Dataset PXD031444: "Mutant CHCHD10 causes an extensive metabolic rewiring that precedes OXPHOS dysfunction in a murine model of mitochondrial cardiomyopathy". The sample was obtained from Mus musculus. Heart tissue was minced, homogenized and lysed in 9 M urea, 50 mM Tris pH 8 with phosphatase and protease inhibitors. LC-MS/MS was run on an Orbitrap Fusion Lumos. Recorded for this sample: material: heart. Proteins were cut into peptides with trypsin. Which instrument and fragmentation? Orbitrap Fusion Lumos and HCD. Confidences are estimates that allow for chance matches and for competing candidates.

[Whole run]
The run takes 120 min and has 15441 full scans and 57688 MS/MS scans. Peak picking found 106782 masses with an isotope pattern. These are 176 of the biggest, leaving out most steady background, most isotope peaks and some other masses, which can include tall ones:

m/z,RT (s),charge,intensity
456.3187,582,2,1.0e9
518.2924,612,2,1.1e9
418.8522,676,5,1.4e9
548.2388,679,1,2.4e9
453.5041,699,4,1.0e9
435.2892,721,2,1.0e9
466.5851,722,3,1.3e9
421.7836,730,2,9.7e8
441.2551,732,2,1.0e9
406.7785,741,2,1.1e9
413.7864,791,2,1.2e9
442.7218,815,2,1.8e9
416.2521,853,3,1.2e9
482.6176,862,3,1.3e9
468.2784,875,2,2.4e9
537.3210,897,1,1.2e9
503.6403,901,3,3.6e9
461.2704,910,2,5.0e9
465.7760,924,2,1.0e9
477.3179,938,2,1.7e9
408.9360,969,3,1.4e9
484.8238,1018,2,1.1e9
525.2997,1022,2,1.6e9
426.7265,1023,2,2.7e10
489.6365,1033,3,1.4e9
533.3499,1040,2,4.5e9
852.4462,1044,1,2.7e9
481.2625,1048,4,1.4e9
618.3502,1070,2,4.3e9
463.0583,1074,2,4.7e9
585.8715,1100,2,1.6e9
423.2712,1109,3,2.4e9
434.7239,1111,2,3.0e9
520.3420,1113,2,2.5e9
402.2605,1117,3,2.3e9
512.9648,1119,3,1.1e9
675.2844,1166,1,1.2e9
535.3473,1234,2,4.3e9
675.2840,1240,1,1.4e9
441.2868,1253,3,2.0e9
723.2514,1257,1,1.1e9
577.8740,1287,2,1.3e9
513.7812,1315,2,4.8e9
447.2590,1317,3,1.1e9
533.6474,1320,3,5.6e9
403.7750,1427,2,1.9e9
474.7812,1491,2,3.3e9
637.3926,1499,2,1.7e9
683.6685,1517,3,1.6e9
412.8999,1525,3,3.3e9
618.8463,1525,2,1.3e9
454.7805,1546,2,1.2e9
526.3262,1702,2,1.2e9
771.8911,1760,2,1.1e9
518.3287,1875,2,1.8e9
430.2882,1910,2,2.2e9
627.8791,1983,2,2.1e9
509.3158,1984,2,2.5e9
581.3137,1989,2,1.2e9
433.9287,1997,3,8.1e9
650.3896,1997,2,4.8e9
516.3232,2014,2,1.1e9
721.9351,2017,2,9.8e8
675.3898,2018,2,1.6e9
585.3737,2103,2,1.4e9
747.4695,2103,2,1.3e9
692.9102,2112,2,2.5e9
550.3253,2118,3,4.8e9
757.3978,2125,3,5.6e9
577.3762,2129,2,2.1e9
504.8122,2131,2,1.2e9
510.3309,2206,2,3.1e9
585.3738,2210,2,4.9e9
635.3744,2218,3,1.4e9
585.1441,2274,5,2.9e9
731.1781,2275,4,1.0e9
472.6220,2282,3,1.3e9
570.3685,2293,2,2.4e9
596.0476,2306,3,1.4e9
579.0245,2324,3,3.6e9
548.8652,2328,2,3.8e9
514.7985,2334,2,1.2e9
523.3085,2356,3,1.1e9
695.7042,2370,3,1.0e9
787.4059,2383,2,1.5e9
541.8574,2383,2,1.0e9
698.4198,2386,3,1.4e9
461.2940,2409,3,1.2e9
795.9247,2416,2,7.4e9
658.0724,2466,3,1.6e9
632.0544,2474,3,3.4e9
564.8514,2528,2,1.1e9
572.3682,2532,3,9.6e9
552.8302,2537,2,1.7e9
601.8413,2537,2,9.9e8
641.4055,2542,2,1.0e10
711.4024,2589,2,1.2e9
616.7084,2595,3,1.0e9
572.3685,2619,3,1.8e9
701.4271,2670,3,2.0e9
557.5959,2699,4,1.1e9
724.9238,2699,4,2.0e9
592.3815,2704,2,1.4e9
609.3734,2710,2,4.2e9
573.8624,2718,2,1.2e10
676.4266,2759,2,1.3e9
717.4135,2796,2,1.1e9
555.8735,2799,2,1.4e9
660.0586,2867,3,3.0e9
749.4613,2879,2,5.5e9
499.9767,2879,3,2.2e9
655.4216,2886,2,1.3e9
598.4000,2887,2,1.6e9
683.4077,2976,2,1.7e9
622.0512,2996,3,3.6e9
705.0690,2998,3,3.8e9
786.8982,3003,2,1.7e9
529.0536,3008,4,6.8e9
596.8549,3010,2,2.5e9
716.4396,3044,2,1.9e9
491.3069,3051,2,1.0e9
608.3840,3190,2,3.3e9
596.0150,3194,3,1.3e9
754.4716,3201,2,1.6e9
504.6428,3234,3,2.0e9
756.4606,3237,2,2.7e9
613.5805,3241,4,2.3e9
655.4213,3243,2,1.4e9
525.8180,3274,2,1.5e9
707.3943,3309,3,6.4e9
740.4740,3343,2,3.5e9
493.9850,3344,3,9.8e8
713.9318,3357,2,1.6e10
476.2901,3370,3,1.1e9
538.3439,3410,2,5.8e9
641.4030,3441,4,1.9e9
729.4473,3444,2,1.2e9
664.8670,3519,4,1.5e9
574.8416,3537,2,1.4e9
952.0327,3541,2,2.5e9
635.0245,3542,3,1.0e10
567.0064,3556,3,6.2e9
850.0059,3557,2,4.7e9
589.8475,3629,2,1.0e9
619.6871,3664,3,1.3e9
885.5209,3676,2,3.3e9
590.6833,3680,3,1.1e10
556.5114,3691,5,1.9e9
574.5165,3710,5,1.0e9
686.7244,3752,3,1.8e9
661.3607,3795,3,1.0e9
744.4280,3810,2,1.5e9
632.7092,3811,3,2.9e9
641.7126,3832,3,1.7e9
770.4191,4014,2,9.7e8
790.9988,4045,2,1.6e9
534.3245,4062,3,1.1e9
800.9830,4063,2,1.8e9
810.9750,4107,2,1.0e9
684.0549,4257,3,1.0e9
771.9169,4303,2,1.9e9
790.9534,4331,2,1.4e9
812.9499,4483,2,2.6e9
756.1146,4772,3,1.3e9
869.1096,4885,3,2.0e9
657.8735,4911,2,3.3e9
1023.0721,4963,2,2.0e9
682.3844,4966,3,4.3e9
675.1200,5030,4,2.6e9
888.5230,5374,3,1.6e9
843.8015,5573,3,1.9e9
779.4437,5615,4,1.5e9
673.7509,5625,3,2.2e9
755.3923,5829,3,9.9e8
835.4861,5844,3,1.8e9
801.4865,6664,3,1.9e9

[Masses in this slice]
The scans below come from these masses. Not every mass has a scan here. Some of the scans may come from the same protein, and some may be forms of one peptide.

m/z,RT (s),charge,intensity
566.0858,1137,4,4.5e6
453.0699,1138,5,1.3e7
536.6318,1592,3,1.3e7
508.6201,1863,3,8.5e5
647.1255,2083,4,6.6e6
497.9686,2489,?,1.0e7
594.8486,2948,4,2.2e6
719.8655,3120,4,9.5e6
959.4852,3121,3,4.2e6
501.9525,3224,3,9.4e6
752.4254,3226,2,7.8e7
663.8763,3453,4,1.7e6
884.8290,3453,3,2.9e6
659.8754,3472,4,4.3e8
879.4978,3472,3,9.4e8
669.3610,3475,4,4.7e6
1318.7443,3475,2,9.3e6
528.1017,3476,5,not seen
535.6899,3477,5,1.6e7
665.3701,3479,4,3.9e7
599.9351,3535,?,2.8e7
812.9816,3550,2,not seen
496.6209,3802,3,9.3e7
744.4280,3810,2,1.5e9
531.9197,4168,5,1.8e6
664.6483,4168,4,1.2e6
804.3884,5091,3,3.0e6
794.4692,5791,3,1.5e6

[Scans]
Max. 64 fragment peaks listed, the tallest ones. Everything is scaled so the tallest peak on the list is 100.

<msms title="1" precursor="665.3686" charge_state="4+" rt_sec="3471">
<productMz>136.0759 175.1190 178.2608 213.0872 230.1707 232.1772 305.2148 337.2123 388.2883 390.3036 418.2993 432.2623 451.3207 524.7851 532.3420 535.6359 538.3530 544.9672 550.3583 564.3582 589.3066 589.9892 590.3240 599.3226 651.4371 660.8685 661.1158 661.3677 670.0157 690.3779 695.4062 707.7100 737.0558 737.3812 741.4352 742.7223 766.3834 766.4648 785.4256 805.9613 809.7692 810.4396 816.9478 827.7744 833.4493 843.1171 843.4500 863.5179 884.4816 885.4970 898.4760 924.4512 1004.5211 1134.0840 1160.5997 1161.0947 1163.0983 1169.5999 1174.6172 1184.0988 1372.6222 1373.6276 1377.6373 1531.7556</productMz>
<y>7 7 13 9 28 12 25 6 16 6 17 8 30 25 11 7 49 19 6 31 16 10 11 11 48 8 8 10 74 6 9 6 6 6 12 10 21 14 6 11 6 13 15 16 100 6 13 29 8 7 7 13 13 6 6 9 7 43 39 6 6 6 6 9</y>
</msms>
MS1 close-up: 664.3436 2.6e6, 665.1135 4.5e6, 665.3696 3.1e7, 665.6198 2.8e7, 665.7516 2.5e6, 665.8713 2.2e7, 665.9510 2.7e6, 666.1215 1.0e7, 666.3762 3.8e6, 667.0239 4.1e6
Identified fragments:
136.0759  Y immonium
305.2148  cleaved tag
390.3036  a1
418.2993  b1
432.2623  y5++
451.3207  y1
532.3420  b2
538.3530  y2
564.3582  b4++
589.3066  y7++
651.4371  y3
660.8685  precursor-H2O++++
661.1158  precursor-NH3++++
661.3677  precursor-NH3++++ isotope
695.4062  b3
741.4352  b7++
766.3834  y10++
766.4648  y4
816.9478  b8++
863.5179  y5
898.4760  b9++
1004.5211  b11++
1531.7556  y10
Peptide candidates:
#1 (tmtpro)-LNYK(tmtpro)PQEEYPDLSK(tmtpro) and a sodium ion in place of a proton (+21.982 Da), position not fixed by the fragments	0.90

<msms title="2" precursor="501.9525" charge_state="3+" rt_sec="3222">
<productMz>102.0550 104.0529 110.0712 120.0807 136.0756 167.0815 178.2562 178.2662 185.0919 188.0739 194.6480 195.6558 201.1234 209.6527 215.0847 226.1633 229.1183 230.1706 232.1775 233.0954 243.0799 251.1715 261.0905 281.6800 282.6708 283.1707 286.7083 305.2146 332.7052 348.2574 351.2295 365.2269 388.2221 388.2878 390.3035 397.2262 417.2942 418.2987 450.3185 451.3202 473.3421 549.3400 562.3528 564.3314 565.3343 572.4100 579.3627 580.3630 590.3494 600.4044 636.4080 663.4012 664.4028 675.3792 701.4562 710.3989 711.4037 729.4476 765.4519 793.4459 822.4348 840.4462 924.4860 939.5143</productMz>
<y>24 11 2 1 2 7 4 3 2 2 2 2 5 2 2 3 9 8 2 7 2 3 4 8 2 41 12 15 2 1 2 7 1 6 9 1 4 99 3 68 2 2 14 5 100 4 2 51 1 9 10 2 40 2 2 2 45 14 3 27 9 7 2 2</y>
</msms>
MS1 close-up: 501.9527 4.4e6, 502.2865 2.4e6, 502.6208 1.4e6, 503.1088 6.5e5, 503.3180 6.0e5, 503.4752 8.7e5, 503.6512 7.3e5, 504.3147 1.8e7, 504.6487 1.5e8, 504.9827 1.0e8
Identified fragments:
102.0550  E immonium
104.0529  M immonium
201.1234  int. VE-CO
226.1633  y1++
229.1183  int. VE
233.0954  int. EM-CO
243.0799  int. EM-H2O
261.0905  int. EM
281.6800  y2-H2O++
305.2146  cleaved tag
390.3035  a1
418.2987  b1
451.3202  y1
562.3528  y2-H2O
565.3343  b2
580.3630  y2
600.4044  b3-CH4SO
636.4080  a3
664.4028  b3
711.4037  y3
729.4476  b4-CH4SO
765.4519  a4
793.4459  b4
822.4348  y4-H2O
840.4462  y4
924.4860  b5
939.5143  y5
Peptide candidates:
#1 (tmtpro)-LM(ox)VEMEK(tmtpro)	0.99

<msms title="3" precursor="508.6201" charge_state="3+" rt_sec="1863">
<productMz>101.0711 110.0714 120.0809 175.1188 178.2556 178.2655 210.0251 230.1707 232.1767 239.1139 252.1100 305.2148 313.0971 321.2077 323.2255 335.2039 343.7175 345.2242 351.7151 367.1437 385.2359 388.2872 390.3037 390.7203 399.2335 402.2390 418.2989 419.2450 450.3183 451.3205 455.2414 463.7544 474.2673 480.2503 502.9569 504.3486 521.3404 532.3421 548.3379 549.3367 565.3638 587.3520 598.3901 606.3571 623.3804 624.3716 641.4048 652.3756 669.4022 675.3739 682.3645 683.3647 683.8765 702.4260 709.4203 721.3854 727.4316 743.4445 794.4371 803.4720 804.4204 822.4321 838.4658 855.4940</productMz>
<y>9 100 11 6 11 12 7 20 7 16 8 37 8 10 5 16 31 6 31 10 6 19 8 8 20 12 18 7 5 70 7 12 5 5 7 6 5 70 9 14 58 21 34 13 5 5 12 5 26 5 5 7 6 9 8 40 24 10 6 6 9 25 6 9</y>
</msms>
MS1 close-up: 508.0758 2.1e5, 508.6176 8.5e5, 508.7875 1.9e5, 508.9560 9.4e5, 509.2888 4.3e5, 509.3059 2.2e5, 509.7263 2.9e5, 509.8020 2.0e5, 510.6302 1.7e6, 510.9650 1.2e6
Identified fragments:
110.0714  H immonium
120.0809  F immonium
239.1139  int. TH
252.1100  int. HN
305.2148  cleaved tag
351.7151  y3++
402.2390  y4++
451.3205  y1
480.2503  b6++
521.3404  a2
548.3379  y2-NH3
549.3367  b2
565.3638  y2
606.3571  b3
702.4260  y3
721.3854  b4
794.4371  a5
803.4720  y4
804.4204  b5-H2O
822.4321  b5
Peptide candidates:
#1 (tmtpro)-PFGN(deam)THNK(tmtpro)	0.99

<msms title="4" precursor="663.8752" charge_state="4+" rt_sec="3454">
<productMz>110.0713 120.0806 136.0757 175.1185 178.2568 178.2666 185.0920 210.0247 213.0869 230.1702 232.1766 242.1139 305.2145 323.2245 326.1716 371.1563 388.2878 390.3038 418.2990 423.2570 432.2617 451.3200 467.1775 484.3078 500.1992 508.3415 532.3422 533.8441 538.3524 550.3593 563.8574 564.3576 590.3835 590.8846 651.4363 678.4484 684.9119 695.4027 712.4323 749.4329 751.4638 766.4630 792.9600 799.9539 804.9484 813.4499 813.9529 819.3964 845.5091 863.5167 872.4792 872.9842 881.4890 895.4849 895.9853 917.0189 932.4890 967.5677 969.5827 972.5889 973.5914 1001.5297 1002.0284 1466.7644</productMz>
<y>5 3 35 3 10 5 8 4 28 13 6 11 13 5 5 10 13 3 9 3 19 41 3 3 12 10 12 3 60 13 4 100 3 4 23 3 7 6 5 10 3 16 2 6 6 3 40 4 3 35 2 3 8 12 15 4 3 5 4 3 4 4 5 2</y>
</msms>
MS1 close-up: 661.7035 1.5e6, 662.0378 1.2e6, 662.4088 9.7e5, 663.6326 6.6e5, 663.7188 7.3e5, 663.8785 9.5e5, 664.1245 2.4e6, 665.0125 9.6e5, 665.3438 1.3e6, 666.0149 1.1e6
Against scan 1, this peptide measures about 5.97 Da lighter. Shared peaks include scan 1's b3, b4++, y1, y2, y3, y4, y5 and y5++. Moved by the same mass, divided by the ion's charge: scan 1's b8++ to 813.9529, b9++ to 895.4849, b11++ to 1001.5297.
Identified fragments:
136.0757  Y immonium
185.0920  int. PD-CO
213.0869  int. PD
242.1139  int. P(ox)Q
305.2145  cleaved tag
326.1716  int. PDL
371.1563  int. P(ox)QE
390.3038  a1
418.2990  b1
423.2570  y5-H2O++
432.2617  y5++
451.3200  y1
500.1992  int. P(ox)QEE
532.3422  b2
538.3524  y2
564.3576  b4++
651.4363  y3
684.9119  b6++
695.4027  b3
749.4329  b7++
766.4630  y4
804.9484  b8-H2O++
813.9529  b8++
845.5091  y5-H2O
863.5167  y5
895.4849  b9++
895.9853  b9++ isotope
1001.5297  b11++
1002.0284  b11++ isotope
Peptide candidates:
#1 (tmtpro)-LNYK(tmtpro)P(ox)QEEYPDLSK(tmtpro)	0.75
#2 other	0.25

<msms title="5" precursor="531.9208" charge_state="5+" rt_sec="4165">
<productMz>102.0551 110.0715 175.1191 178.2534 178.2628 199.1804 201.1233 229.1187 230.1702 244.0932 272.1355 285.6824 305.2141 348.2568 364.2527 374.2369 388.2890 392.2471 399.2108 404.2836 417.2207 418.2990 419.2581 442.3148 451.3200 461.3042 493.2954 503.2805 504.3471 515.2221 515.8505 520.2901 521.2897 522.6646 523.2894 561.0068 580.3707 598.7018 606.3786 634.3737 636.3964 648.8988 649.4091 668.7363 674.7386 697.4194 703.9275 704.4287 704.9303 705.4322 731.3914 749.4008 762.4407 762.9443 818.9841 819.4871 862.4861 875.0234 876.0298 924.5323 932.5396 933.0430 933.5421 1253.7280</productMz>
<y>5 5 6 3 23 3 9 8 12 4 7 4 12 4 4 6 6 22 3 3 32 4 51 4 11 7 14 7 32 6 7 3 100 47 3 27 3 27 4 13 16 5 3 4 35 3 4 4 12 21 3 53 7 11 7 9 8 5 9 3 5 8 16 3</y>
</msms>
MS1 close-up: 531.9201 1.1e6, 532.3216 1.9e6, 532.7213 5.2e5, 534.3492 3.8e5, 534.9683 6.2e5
Identified fragments:
102.0551  E immonium
110.0715  H immonium
201.1233  int. ID-CO
229.1187  int. ID
305.2141  cleaved tag
364.2527  a1
392.2471  b1
442.3148  y2++
451.3200  y1
493.2954  a2
503.2805  b2-H2O
515.8505  y3++
521.2897  b2
522.6646  y7+++
561.0068  y8+++
580.3707  y4++
598.7018  y9+++
606.3786  a3
634.3737  b3
636.3964  y10+++
648.8988  y5++
674.7386  y11+++
731.3914  b4-H2O
749.4008  b4
862.4861  b5
Peptide candidates:
#1 (tmtpro)-SEIDLLDIRHEFK(tmtpro)K(tmtpro)	0.99

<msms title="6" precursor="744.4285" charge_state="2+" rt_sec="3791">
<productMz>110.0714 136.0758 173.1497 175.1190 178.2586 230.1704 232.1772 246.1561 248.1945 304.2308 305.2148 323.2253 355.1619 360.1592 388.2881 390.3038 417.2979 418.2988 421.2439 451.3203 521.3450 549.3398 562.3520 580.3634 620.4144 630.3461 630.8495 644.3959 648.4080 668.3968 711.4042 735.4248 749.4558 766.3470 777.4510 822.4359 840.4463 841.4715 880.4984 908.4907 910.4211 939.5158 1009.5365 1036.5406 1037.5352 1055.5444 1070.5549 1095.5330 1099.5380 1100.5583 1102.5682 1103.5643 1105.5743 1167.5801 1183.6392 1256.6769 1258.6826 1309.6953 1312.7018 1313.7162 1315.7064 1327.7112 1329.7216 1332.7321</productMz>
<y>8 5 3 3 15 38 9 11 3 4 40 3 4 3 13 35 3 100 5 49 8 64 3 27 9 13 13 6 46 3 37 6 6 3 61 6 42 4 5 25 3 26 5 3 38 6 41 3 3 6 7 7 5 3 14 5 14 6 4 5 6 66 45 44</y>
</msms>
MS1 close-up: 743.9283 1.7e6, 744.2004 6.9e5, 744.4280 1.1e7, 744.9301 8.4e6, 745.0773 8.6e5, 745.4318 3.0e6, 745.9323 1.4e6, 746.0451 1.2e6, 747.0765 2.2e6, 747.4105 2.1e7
Against scan 2, this peptide measures about 15.99 Da lighter. Shared peaks include scan 2's b1, y1, y2, y3, y4 and y5. Shifted by that mass: scan 2's b2 to 549.3398, b3 to 648.4080, b4 to 777.4510, b5 to 908.4907.
Identified fragments:
305.2148  cleaved tag
360.1592  int. MVE
390.3038  a1
418.2988  b1
451.3203  y1
521.3450  a2
549.3398  b2
562.3520  y2-H2O
580.3634  y2
620.4144  a3
648.4080  b3
711.4042  y3
735.4248  precursor-H2O++
749.4558  a4
777.4510  b4
822.4359  y4-H2O
840.4463  y4
880.4984  a5
908.4907  b5
939.5158  y5
1009.5365  a6
1037.5352  b6
1070.5549  y6
Peptide candidates:
#1 (tmtpro)-LMVEMEK(tmtpro)	0.99

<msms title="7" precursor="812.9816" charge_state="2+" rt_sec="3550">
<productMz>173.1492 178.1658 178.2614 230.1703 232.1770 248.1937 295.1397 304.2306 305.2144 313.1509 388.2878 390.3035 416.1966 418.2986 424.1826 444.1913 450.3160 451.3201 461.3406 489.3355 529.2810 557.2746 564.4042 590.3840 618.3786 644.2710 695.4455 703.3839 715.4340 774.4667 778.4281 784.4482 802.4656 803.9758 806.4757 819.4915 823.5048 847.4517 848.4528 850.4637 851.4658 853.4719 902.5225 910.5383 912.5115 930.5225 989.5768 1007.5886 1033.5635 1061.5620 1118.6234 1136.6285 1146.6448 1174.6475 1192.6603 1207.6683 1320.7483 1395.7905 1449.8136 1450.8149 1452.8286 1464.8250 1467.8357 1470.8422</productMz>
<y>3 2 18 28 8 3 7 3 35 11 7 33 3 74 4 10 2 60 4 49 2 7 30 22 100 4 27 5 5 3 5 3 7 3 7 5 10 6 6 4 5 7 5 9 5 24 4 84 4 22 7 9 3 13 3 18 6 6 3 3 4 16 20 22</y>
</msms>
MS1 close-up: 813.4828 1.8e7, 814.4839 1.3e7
Identified fragments:
295.1397  int. PSQ-H2O
305.2144  cleaved tag
313.1509  int. PSQ
390.3035  a1
418.2986  b1
444.1913  int. PSQM
451.3201  y1
461.3406  a2
489.3355  b2
557.2746  int. PSQML
564.4042  y2
590.3840  a3
618.3786  b3
695.4455  y3
715.4340  b4
774.4667  a5
784.4482  b5-H2O
802.4656  b5
803.9758  precursor-H2O++
806.4757  y4-NH3
823.5048  y4
902.5225  a6
910.5383  y5
912.5115  b6-H2O
930.5225  b6
989.5768  y6-H2O
1007.5886  y6
1033.5635  a7
1061.5620  b7
1118.6234  y7-H2O
1136.6285  y7
1146.6448  a8
1174.6475  b8
1207.6683  y8
Peptide candidates:
#1 (tmtpro)-LAEPSQMLK(tmtpro)	0.99

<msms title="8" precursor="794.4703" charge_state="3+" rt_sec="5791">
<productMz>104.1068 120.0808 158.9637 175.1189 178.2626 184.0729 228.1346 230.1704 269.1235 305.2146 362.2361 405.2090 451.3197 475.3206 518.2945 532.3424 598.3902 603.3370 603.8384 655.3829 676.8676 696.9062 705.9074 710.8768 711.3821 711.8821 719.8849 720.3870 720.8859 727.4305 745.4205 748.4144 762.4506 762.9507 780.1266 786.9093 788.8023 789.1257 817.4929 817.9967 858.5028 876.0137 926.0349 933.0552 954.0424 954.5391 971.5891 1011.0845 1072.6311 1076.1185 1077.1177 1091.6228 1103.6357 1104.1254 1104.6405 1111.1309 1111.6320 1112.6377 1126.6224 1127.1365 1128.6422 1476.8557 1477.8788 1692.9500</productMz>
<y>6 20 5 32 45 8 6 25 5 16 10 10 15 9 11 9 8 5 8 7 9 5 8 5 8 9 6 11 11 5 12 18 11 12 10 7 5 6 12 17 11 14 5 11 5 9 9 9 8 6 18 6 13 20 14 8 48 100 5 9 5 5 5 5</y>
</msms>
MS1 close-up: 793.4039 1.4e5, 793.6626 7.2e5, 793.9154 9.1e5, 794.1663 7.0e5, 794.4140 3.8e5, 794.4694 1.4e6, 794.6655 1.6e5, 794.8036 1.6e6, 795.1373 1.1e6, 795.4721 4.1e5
Identified fragments:
175.1189  y1
305.2146  cleaved tag
362.2361  b1
405.2090  y3
475.3206  b2
518.2945  y4
532.3424  b3
655.3829  b7++
696.9062  b8-H2O++
705.9074  b8++
745.4205  y6
748.4144  b5
762.4506  b9++
762.9507  b9++ isotope
817.4929  y11++
817.9967  y11++ isotope
858.5028  y7
876.0137  b11++
954.0424  y14++
954.5391  y14++ isotope
971.5891  y8
1072.6311  y9
Peptide candidates:
#1 (tmtpro)-GLGTDEK(tmtpro)TLINILTER	0.99

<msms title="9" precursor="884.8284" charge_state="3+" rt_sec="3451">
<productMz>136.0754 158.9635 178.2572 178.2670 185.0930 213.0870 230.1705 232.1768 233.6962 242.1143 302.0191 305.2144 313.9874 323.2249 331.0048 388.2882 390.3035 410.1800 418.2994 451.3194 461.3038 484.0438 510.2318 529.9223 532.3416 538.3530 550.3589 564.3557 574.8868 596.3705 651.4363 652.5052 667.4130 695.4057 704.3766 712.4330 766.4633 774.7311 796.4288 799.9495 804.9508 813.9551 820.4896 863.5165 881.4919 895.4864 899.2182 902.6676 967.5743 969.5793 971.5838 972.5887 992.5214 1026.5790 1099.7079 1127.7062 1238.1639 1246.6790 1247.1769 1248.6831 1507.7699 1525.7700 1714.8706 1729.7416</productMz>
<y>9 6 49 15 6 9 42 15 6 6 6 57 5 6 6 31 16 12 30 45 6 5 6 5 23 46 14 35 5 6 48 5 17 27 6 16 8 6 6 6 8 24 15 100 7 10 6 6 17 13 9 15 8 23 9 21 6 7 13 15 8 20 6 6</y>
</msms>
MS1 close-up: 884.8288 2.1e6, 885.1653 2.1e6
Relative to scan 1, the neutral mass is about 5.98 Da lighter. Shared peaks include scan 1's b2, b3, b4++, y1, y2, y3, y4 and y5. Moved by the same mass, divided by the ion's charge: that scan's b8++ to 813.9551, b9++ to 895.4864, y10 to 1525.7700.
Identified fragments:
136.0754  Y immonium
185.0930  int. PD-CO
213.0870  int. PD
242.1143  int. P(ox)Q
305.2144  cleaved tag
390.3035  a1
418.2994  b1
451.3194  y1
532.3416  b2
538.3530  y2
564.3557  b4++
596.3705  int. YK(tmtpro)
651.4363  y3
667.4130  a3
695.4057  b3
766.4633  y4
804.9508  b8-H2O++
813.9551  b8++
863.5165  y5
895.4864  b9++
992.5214  b11-H2O++
1026.5790  y6
1099.7079  a4
1127.7062  b4
1507.7699  y10-H2O
1525.7700  y10
Peptide candidates:
#1 (tmtpro)-LNYK(tmtpro)P(ox)QEEYPDLSK(tmtpro)	0.70
#2 other	0.30

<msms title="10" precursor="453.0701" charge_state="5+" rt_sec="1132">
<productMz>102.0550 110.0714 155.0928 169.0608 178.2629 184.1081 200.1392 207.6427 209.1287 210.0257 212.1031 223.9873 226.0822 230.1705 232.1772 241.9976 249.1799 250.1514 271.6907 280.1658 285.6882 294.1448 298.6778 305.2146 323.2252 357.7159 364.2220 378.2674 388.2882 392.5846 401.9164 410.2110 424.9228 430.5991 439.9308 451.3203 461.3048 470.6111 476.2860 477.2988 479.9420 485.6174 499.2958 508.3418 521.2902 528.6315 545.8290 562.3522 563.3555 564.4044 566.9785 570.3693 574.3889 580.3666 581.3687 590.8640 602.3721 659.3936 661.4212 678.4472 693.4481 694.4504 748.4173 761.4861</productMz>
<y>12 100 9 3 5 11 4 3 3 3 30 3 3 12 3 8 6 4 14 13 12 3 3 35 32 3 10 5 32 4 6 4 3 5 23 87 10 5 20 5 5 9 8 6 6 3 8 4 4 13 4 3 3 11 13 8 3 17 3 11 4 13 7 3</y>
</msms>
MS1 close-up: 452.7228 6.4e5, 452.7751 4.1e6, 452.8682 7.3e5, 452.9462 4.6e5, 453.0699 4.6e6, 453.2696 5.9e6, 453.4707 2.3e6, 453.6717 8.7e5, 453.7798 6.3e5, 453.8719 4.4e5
Identified fragments:
102.0550  E immonium
110.0714  H immonium
305.2146  cleaved tag
364.2220  b4+++
401.9164  b5+++
439.9308  b6+++
451.3203  y1
485.6174  b7+++
521.2902  y6-NH3++
528.6315  b8+++
545.8290  b4++
564.4044  y2
602.3721  b5++
659.3936  b6++
661.4212  y3-NH3
678.4472  y3
Peptide candidates:
#1 (tmtpro)-HK(tmtpro)TDLNHENLK(tmtpro)	0.99

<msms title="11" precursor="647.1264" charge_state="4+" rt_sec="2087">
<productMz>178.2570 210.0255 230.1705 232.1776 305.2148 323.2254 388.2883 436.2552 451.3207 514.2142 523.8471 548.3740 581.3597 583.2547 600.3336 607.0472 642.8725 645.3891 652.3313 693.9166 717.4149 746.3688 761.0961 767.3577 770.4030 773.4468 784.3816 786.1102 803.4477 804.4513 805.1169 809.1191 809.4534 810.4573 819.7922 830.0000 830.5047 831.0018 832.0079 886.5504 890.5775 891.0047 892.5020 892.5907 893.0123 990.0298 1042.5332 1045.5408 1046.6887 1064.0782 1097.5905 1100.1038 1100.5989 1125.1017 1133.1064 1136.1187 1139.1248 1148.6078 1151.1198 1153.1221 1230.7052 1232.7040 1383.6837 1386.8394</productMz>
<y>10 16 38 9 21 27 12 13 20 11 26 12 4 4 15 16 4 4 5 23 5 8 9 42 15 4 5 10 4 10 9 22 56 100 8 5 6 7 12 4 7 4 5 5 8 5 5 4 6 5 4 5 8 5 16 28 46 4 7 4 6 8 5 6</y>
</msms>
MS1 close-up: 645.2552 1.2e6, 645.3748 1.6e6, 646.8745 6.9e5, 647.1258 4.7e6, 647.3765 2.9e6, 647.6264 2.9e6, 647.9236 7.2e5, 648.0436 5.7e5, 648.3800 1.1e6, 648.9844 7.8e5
Identified fragments:
305.2148  cleaved tag
436.2552  b1
451.3207  y1
523.8471  y3++
581.3597  y4++
600.3336  b5++
607.0472  y7+++
642.8725  precursor-NH3++++
645.3891  y5++
652.3313  b3
693.9166  y6++
717.4149  y10+++
767.3577  b4
770.4030  b8++
773.4468  int. DK(tmtpro)PQ
1046.6887  y3
Peptide candidates:
#1 (tmtpro)-MSEDK(tmtpro)PQDYK(tmtpro)K(tmtpro)	0.99

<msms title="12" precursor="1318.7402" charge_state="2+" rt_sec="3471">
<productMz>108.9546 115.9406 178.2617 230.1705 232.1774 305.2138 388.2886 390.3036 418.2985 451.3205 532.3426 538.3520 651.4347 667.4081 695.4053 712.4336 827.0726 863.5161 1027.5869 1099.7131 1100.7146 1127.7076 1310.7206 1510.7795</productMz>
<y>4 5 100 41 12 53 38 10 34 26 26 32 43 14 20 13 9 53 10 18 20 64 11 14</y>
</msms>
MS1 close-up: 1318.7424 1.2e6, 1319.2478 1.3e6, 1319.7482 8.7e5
Compared with scan 1, this peptide measures about 21.98 Da lighter. The peaks in common include scan 1's b1, b2, b3, y1, y2, y3 and y5.
Identified fragments:
305.2138  cleaved tag
390.3036  a1
418.2985  b1
451.3205  y1
532.3426  b2
538.3520  y2
651.4347  y3
667.4081  a3
695.4053  b3
863.5161  y5
1099.7131  a4
1100.7146  a4 isotope
1127.7076  b4
Peptide candidates:
#1 (tmtpro)-LNYK(tmtpro)PQEEYPDLSK(tmtpro)	0.99

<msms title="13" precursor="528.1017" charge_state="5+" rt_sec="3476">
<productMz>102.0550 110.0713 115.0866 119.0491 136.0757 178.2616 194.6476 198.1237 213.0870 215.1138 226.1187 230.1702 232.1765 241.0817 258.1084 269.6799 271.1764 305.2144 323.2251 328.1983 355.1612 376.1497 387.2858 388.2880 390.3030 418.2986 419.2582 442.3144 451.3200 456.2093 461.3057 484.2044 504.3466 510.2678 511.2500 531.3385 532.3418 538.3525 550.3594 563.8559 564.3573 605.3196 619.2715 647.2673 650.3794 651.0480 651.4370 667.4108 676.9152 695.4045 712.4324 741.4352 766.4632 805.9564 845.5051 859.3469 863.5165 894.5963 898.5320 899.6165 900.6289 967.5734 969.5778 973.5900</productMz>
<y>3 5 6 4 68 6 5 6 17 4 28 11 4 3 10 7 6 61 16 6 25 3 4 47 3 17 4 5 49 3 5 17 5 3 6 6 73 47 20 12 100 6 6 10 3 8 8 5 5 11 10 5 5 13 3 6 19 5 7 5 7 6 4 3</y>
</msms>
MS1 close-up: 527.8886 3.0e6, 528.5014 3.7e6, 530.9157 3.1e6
Same neutral mass as scan 12, in a different charge state and at about the same time. Shared peaks include that scan's b1, b2, b3, y1, y2, y3 and y5.
Identified fragments:
102.0550  E immonium
136.0757  Y immonium
198.1237  int. PQ-CO
213.0870  int. PD
226.1187  int. PQ
258.1084  int. QE
269.6799  y2++
305.2144  cleaved tag
355.1612  int. PQE
376.1497  int. YPD
390.3030  a1
418.2986  b1
451.3200  y1
484.2044  int. PQEE
504.3466  a2
532.3418  b2
538.3525  y2
564.3573  b4++
647.2673  int. PQEEY
651.4370  y3
667.4108  a3
676.9152  b6++
695.4045  b3
741.4352  b7++
766.4632  y4
805.9564  b8++
845.5051  y5-H2O
863.5165  y5
Peptide candidates:
#1 (tmtpro)-LNYK(tmtpro)PQEEYPDLSK(tmtpro)	0.99

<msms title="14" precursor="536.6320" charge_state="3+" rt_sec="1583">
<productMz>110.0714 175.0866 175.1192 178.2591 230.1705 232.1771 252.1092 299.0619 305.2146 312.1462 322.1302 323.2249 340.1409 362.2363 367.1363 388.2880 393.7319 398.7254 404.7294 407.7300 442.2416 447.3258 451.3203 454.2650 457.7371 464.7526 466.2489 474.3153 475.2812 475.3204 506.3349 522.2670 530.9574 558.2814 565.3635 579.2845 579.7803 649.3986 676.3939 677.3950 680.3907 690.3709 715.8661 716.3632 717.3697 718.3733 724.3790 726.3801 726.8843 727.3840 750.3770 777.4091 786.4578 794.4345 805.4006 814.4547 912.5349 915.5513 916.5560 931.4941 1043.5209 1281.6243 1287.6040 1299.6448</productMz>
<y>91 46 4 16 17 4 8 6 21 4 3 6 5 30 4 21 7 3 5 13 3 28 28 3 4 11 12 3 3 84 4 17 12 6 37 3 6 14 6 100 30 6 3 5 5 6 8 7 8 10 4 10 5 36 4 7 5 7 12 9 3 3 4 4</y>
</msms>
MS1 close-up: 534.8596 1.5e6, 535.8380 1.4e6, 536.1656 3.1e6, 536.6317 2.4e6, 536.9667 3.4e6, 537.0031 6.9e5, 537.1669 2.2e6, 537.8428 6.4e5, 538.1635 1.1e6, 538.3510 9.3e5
Identified fragments:
110.0714  H immonium
252.1092  int. HN
305.2146  cleaved tag
312.1462  int. W(ox)H-CO
340.1409  int. W(ox)H
362.2363  b1
367.1363  int. HND
398.7254  b4-H2O++
407.7300  b4++
447.3258  a2
451.3203  y1
457.7371  y5-NH3++
464.7526  b5++
466.2489  y5++
475.3204  b2
522.2670  b6++
530.9574  precursor-NH3+++
558.2814  y6-H2O++
565.3635  y2
579.2845  b7++
649.3986  a3
677.3950  b3
680.3907  y3
777.4091  y4-NH3
786.4578  a4
794.4345  y4
814.4547  b4
931.4941  y5
1043.5209  b6
Peptide candidates:
#1 (tmtpro)-GIW(ox)HNDNK(tmtpro)	0.90

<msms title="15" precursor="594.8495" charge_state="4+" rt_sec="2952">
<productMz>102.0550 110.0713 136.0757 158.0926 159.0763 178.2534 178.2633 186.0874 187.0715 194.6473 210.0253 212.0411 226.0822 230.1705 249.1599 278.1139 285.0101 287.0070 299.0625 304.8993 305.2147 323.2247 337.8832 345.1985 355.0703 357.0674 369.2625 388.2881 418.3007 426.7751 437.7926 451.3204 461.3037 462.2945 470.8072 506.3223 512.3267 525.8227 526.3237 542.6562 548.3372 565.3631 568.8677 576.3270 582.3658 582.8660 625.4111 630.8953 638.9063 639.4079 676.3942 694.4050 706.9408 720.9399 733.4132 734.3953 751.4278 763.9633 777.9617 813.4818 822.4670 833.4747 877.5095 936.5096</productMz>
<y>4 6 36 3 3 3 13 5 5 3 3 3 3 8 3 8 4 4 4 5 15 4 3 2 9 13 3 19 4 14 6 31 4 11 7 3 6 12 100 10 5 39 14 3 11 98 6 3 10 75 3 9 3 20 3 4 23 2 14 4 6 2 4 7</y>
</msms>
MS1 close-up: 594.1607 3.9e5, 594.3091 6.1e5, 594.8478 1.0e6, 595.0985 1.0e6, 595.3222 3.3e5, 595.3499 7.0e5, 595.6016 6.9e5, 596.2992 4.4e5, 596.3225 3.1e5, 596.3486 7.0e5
Identified fragments:
102.0550  E immonium
136.0757  Y immonium
158.0926  int. NA-CO
159.0763  int. DA-CO
186.0874  int. NA
187.0715  int. DA
278.1139  int. YN
305.2147  cleaved tag
369.2625  b1++
426.7751  b2++
451.3204  y1
462.2945  b3++
526.3237  b4++
548.3372  y2-NH3
565.3631  y2
582.8660  b5++
630.8953  b6-NH3++
639.4079  b6++
676.3942  y3-H2O
694.4050  y3
720.9399  b7++
733.4132  y4-H2O
734.3953  y4-NH3
751.4278  y4
777.9617  b8++
813.4818  b9++
822.4670  y5
833.4747  b10-NH3++
936.5096  y6
Peptide candidates:
#1 (tmtpro)-K(tmtpro)DAQILYNAGENK(tmtpro)	0.99

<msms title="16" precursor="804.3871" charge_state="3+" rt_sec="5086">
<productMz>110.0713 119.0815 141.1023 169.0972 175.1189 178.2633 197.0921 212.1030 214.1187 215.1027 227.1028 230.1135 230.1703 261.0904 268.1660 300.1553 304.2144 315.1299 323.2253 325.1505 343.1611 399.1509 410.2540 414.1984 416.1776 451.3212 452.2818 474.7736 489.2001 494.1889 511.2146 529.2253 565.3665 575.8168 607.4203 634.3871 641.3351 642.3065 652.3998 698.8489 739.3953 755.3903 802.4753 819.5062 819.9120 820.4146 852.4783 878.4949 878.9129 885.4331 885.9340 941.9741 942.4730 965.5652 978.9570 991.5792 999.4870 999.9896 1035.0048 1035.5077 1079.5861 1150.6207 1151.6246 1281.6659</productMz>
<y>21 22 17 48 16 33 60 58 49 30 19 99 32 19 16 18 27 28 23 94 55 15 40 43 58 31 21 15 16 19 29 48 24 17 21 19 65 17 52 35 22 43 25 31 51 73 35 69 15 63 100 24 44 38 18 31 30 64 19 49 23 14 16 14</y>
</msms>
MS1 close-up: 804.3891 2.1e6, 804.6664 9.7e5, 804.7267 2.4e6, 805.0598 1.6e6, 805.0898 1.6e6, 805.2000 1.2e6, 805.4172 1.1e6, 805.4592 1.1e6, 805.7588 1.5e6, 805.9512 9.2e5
Identified fragments:
197.0921  b2-H2O
212.1030  int. TQ-H2O
215.1027  b2
227.1028  int. EP
230.1135  int. TQ
261.0904  int. ME
300.1553  int. ADL
304.2144  y2++
315.1299  int. QAD
325.1505  b3-H2O
343.1611  b3
410.2540  y4++
414.1984  b4
416.1776  int. TQAD
451.3212  y1
474.7736  y5++
489.2001  int. DLME
511.2146  b5-H2O
529.2253  b5
575.8168  y7++
607.4203  y2
641.3351  y8++
642.3065  b6
698.8489  y9++
755.3903  y10++
802.4753  y4-NH3
819.5062  y4
819.9120  y11++
820.4146  y11++ isotope
885.4331  y12++
885.9340  y12++ isotope
941.9741  y13++
942.4730  y13++ isotope
999.4870  y14++
999.9896  y14++ isotope
1035.0048  y15++
1079.5861  y6
1150.6207  y7
1151.6246  y7 isotope
1281.6659  y8
Peptide candidates:
#1 (ac)-ATQADLMELDMAMEPDRK(tmtpro)	0.90

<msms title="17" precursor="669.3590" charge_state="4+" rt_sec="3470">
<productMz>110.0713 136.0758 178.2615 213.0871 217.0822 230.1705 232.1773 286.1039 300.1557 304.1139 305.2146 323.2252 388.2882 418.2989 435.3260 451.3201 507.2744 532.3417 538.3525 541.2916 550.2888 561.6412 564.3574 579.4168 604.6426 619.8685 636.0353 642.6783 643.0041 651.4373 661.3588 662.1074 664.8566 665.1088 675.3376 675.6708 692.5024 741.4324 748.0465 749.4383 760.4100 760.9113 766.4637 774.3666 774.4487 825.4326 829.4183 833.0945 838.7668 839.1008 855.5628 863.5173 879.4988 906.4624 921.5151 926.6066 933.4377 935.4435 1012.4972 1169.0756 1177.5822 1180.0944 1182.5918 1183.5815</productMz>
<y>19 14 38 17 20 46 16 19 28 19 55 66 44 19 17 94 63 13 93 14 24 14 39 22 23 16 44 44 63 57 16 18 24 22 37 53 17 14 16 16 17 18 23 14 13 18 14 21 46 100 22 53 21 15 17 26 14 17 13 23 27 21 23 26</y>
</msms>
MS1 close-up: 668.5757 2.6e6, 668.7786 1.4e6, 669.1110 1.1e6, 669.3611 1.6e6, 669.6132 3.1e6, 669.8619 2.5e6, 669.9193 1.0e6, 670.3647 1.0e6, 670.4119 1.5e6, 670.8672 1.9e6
Relative to scan 13, this peptide measures about 37.93 Da heavier. The peaks in common include that scan's b1, b2, b4++, y1, y2, y3, y4 and y5. Shifted by that mass, divided by the ion's charge: scan 13's b7++ to 760.4100.
Identified fragments:
136.0758  Y immonium
305.2146  cleaved tag
418.2989  b1
451.3201  y1
532.3417  b2
538.3525  y2
564.3574  b4++
651.4373  y3
664.8566  precursor-H2O++++
665.1088  precursor-NH3++++
749.4383  y4-NH3
760.4100  b7++
760.9113  b7++ isotope
766.4637  y4
774.3666  y10++
863.5173  y5
906.4624  b9++
1012.4972  b11++
Peptide candidates:
#1 (tmtpro)-LNYK(tmtpro)PQEEYPDLSK(tmtpro) plus a calcium ion in place of two protons (+37.947 Da), site not determined	0.90

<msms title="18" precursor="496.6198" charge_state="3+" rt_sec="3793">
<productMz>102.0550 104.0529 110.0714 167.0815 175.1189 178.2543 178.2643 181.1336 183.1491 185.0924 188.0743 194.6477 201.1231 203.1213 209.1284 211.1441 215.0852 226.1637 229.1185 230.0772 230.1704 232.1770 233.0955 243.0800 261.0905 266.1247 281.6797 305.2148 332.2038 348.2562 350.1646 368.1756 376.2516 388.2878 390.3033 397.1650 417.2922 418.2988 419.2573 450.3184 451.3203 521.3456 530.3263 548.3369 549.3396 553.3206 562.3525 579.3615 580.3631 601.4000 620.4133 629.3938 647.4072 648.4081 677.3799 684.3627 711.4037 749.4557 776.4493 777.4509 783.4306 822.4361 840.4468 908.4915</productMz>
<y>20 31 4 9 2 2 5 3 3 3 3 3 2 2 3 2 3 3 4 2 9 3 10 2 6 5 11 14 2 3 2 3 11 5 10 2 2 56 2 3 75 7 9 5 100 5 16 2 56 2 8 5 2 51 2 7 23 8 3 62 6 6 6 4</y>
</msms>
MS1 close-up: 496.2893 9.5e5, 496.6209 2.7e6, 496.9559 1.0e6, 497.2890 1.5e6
The same neutral mass as scan 6, in a different charge state and at about the same time. The peaks in common include scan 6's b2, b3, b4, b5, y1, y2, y3 and y4.
Identified fragments:
102.0550  E immonium
104.0529  M immonium
201.1231  int. VE-CO
226.1637  y1++
229.1185  int. VE
233.0955  int. EM-CO
243.0800  int. EM-H2O
261.0905  int. EM
281.6797  y2-H2O++
305.2148  cleaved tag
390.3033  a1
418.2988  b1
451.3203  y1
521.3456  a2
549.3396  b2
562.3525  y2-H2O
580.3631  y2
620.4133  a3
648.4081  b3
711.4037  y3
749.4557  a4
777.4509  b4
822.4361  y4-H2O
840.4468  y4
908.4915  b5
Peptide candidates:
#1 (tmtpro)-LMVEMEK(tmtpro)	0.99

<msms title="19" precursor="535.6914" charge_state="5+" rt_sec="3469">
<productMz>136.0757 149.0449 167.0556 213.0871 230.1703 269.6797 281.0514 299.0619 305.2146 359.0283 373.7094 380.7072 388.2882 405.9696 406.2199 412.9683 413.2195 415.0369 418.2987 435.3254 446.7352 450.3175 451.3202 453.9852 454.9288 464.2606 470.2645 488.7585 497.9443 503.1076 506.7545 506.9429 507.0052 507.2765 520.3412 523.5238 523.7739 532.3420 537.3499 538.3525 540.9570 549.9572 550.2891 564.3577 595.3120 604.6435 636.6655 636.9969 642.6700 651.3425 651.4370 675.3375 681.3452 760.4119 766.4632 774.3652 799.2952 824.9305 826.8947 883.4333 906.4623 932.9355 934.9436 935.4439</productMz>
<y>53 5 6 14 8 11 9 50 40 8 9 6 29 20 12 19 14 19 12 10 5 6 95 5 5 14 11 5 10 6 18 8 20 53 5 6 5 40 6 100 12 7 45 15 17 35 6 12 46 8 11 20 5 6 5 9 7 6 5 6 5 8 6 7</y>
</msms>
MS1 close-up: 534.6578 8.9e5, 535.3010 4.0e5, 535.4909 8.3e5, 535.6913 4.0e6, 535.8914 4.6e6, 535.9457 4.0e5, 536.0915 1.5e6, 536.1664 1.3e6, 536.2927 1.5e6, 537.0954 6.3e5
Same neutral mass as scan 17, at another charge and at about the same time. Shared peaks include that scan's b4++, b7++, b9++, y1, y2, y3, y4 and y10++.
Identified fragments:
136.0757  Y immonium
269.6797  y2++
305.2146  cleaved tag
418.2987  b1
451.3202  y1
520.3412  y2-H2O
532.3420  b2
538.3525  y2
564.3577  b4++
651.4370  y3
760.4119  b7++
766.4632  y4
774.3652  y10++
824.9305  b8++
906.4623  b9++
Peptide candidates:
#1 (tmtpro)-LNYK(tmtpro)PQEEYPDLSK(tmtpro) with a calcium ion in place of two protons (+37.947 Da); the site is not settled	0.90

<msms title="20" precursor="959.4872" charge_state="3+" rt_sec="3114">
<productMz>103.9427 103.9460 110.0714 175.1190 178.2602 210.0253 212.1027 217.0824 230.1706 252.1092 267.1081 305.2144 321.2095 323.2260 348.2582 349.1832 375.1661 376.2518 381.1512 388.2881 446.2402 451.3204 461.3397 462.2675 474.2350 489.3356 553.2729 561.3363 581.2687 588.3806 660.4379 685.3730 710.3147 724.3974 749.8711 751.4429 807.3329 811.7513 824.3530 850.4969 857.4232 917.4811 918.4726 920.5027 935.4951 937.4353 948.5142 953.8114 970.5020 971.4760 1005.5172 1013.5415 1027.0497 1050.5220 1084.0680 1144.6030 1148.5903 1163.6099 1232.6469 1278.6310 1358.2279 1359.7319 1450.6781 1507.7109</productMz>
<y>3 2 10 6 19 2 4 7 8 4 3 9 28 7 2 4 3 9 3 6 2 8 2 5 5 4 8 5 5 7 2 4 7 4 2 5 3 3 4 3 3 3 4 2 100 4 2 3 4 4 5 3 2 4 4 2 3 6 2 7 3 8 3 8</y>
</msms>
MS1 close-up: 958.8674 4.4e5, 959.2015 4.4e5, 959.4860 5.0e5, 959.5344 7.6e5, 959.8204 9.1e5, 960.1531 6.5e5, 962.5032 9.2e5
Identified fragments:
110.0714  H immonium
175.1190  y1
212.1027  int. PN
217.0824  b2
252.1092  int. NH
267.1081  int. HE
305.2144  cleaved tag
349.1832  y3
375.1661  int. PNY
381.1512  int. NHE
462.2675  y4
474.2350  int. PNYV
553.2729  a5
561.3363  y5
581.2687  b5
660.4379  int. NLK(tmtpro)
685.3730  b9++
710.3147  b6
724.3974  y6
807.3329  b7-NH3
824.3530  b7
857.4232  b13++
917.4811  y8-H2O
918.4726  y8-NH3
935.4951  y8
937.4353  b8
953.8114  precursor-NH3+++
970.5020  y15++
971.4760  b15++
1027.0497  y16++
1050.5220  y9
1084.0680  y17++
1148.5903  y18++
1163.6099  y10
1278.6310  y11
1450.6781  y13
1507.7109  y14
Peptide candidates:
#1 TDLNHENLK(tmtpro)GGDDLDPNYVLSSR	0.99

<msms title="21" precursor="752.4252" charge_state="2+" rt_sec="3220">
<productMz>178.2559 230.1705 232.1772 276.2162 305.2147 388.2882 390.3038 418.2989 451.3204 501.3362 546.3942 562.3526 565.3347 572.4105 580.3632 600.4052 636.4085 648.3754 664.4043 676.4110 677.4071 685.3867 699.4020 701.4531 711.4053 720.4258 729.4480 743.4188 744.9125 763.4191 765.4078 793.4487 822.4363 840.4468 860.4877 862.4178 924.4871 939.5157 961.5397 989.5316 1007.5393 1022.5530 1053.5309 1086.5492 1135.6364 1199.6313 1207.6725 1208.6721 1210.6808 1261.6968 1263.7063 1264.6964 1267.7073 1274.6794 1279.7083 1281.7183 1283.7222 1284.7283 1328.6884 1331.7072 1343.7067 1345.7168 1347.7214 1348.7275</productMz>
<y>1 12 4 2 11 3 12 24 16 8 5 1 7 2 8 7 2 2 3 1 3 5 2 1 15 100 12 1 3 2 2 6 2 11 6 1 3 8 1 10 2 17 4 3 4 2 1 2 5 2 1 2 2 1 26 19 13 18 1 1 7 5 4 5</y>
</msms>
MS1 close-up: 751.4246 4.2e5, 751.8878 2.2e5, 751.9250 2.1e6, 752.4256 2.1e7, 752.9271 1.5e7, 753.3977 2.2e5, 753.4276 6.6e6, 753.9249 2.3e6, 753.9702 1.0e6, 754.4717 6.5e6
Same neutral mass as scan 2, in a different charge state and at about the same time. The peaks in common include that scan's b3, b4, b5, y1, y2, y3, y4 and y5.
Identified fragments:
305.2147  cleaved tag
390.3038  a1
418.2989  b1
451.3204  y1
501.3362  b2-CH4SO
562.3526  y2-H2O
565.3347  b2
580.3632  y2
600.4052  b3-CH4SO
636.4085  a3
664.4043  b3
711.4053  y3
720.4258  precursor-CH4SO++
729.4480  b4-CH4SO
743.4188  precursor-H2O++
793.4487  b4
822.4363  y4-H2O
840.4468  y4
860.4877  b5-CH4SO
924.4871  b5
939.5157  y5
989.5316  b6-CH4SO
1022.5530  y6-CH4SO
1053.5309  b6
1086.5492  y6
Peptide candidates:
#1 (tmtpro)-LM(ox)VEMEK(tmtpro)	0.99

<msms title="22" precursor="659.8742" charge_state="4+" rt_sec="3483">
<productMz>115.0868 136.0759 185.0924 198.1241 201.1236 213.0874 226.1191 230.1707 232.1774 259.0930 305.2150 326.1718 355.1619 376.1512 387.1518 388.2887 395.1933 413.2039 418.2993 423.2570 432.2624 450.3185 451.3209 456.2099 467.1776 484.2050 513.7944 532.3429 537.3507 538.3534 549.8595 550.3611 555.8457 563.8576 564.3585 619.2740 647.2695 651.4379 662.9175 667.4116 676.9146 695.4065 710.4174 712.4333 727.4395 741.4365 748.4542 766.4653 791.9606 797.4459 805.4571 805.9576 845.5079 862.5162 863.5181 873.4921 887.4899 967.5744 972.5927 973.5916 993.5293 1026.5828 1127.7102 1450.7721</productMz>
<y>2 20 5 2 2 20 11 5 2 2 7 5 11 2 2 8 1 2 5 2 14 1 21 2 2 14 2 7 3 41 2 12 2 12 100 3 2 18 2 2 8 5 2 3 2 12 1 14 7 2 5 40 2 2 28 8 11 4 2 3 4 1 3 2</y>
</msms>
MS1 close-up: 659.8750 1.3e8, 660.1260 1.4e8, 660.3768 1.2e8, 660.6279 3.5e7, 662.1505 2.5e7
The same neutral mass as scan 12, in a different charge state and at about the same time. Recurring here: scan 12's b1, b2, b3, b4, y1, y2, y3 and y5.
Identified fragments:
136.0759  Y immonium
185.0924  int. PD-CO
198.1241  int. PQ-CO
201.1236  int. LS
213.0874  int. PD
226.1191  int. PQ
259.0930  int. EE
305.2150  cleaved tag
326.1718  int. PDL
355.1619  int. PQE
376.1512  int. YPD
387.1518  int. QEE
413.2039  int. PDLS
418.2993  b1
423.2570  y5-H2O++
432.2624  y5++
451.3209  y1
484.2050  int. PQEE
513.7944  y6++
532.3429  b2
538.3534  y2
555.8457  b4-NH3++
564.3585  b4++
647.2695  int. PQEEY
651.4379  y3
667.4116  a3
676.9146  b6++
695.4065  b3
710.4174  int. NYK(tmtpro)
741.4365  b7++
748.4542  y4-H2O
766.4653  y4
797.4459  b8-NH3++
805.9576  b8++
845.5079  y5-H2O
863.5181  y5
887.4899  b9++
993.5293  b11++
1026.5828  y6
1127.7102  b4
Peptide candidates:
#1 (tmtpro)-LNYK(tmtpro)PQEEYPDLSK(tmtpro)	0.99

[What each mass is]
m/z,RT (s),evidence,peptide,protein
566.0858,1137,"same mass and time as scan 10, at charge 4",(tmtpro)-HK(tmtpro)TDLNHENLK(tmtpro),Ckm
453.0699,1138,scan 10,(tmtpro)-HK(tmtpro)TDLNHENLK(tmtpro),Ckm
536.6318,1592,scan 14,(tmtpro)-GIW(ox)HNDNK(tmtpro),Ckm (or a close relative)
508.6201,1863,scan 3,(tmtpro)-PFGN(deam)THNK(tmtpro),Ckm
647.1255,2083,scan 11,(tmtpro)-MSEDK(tmtpro)PQDYK(tmtpro)K(tmtpro),Ctnnb1
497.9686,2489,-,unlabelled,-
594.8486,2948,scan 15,(tmtpro)-K(tmtpro)DAQILYNAGENK(tmtpro),Anxa3
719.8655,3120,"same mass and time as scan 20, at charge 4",TDLNHENLK(tmtpro)GGDDLDPNYVLSSR,Ckm
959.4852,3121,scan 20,TDLNHENLK(tmtpro)GGDDLDPNYVLSSR,Ckm
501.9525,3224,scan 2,(tmtpro)-LM(ox)VEMEK(tmtpro),Ckm
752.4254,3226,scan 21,(tmtpro)-LM(ox)VEMEK(tmtpro),Ckm
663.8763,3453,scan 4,(tmtpro)-LNYK(tmtpro)P(ox)QEEYPDLSK(tmtpro) (uncertain),"Ckm, if the peptide is right"
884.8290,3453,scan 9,(tmtpro)-LNYK(tmtpro)P(ox)QEEYPDLSK(tmtpro) (uncertain),"Ckm, if the peptide is right"
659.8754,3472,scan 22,(tmtpro)-LNYK(tmtpro)PQEEYPDLSK(tmtpro),Ckm
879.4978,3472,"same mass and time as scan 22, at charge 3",(tmtpro)-LNYK(tmtpro)PQEEYPDLSK(tmtpro),Ckm
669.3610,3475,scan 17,(tmtpro)-LNYK(tmtpro)PQEEYPDLSK(tmtpro) + a calcium ion in place of two protons (+37.947 Da) (site open),Ckm
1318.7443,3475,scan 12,(tmtpro)-LNYK(tmtpro)PQEEYPDLSK(tmtpro),Ckm
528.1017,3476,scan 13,(tmtpro)-LNYK(tmtpro)PQEEYPDLSK(tmtpro),Ckm
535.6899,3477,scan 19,"(tmtpro)-LNYK(tmtpro)PQEEYPDLSK(tmtpro), carrying a calcium ion in place of two protons (+37.947 Da) at an undetermined site",Ckm
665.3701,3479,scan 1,(tmtpro)-LNYK(tmtpro)PQEEYPDLSK(tmtpro) with a sodium ion in place of a proton (+21.982 Da) (unlocalised),Ckm
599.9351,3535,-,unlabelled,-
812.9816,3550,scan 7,(tmtpro)-LAEPSQMLK(tmtpro),Ctnnb1
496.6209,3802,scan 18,(tmtpro)-LMVEMEK(tmtpro),Ckm
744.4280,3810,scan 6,(tmtpro)-LMVEMEK(tmtpro),Ckm
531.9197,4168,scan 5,(tmtpro)-SEIDLLDIRHEFK(tmtpro)K(tmtpro),Anxa3
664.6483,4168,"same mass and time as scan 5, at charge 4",(tmtpro)-SEIDLLDIRHEFK(tmtpro)K(tmtpro),Anxa3
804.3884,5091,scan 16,(ac)-ATQADLMELDMAMEPDRK(tmtpro),Ctnnb1
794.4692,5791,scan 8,(tmtpro)-GLGTDEK(tmtpro)TLINILTER,Anxa3

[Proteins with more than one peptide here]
- Scans 1, 2, 3, 6, 10, 12, 13, 14, 17, 18, 19, 20, 21 and 22: 6 peptides of Creatine kinase M-type (Ckm, P07310). These scans cover residues 2-9, 12-25, 106-130, 216-223 and 359-365 of its 381 residues. 1 of the peptides could also come from a close relative. Scans 4 and 9 may belong here too.
- Scans 5, 8 and 15: 3 peptides of Annexin A3 (Anxa3, O35639). These scans cover residues 33-48, 177-189 and 280-293 of its 323 residues.
- Scans 7, 11 and 16: 3 peptides of Catenin beta-1 (Ctnnb1, Q02248). These scans cover residues 2-19, 125-133 and 662-672 of its 781 residues.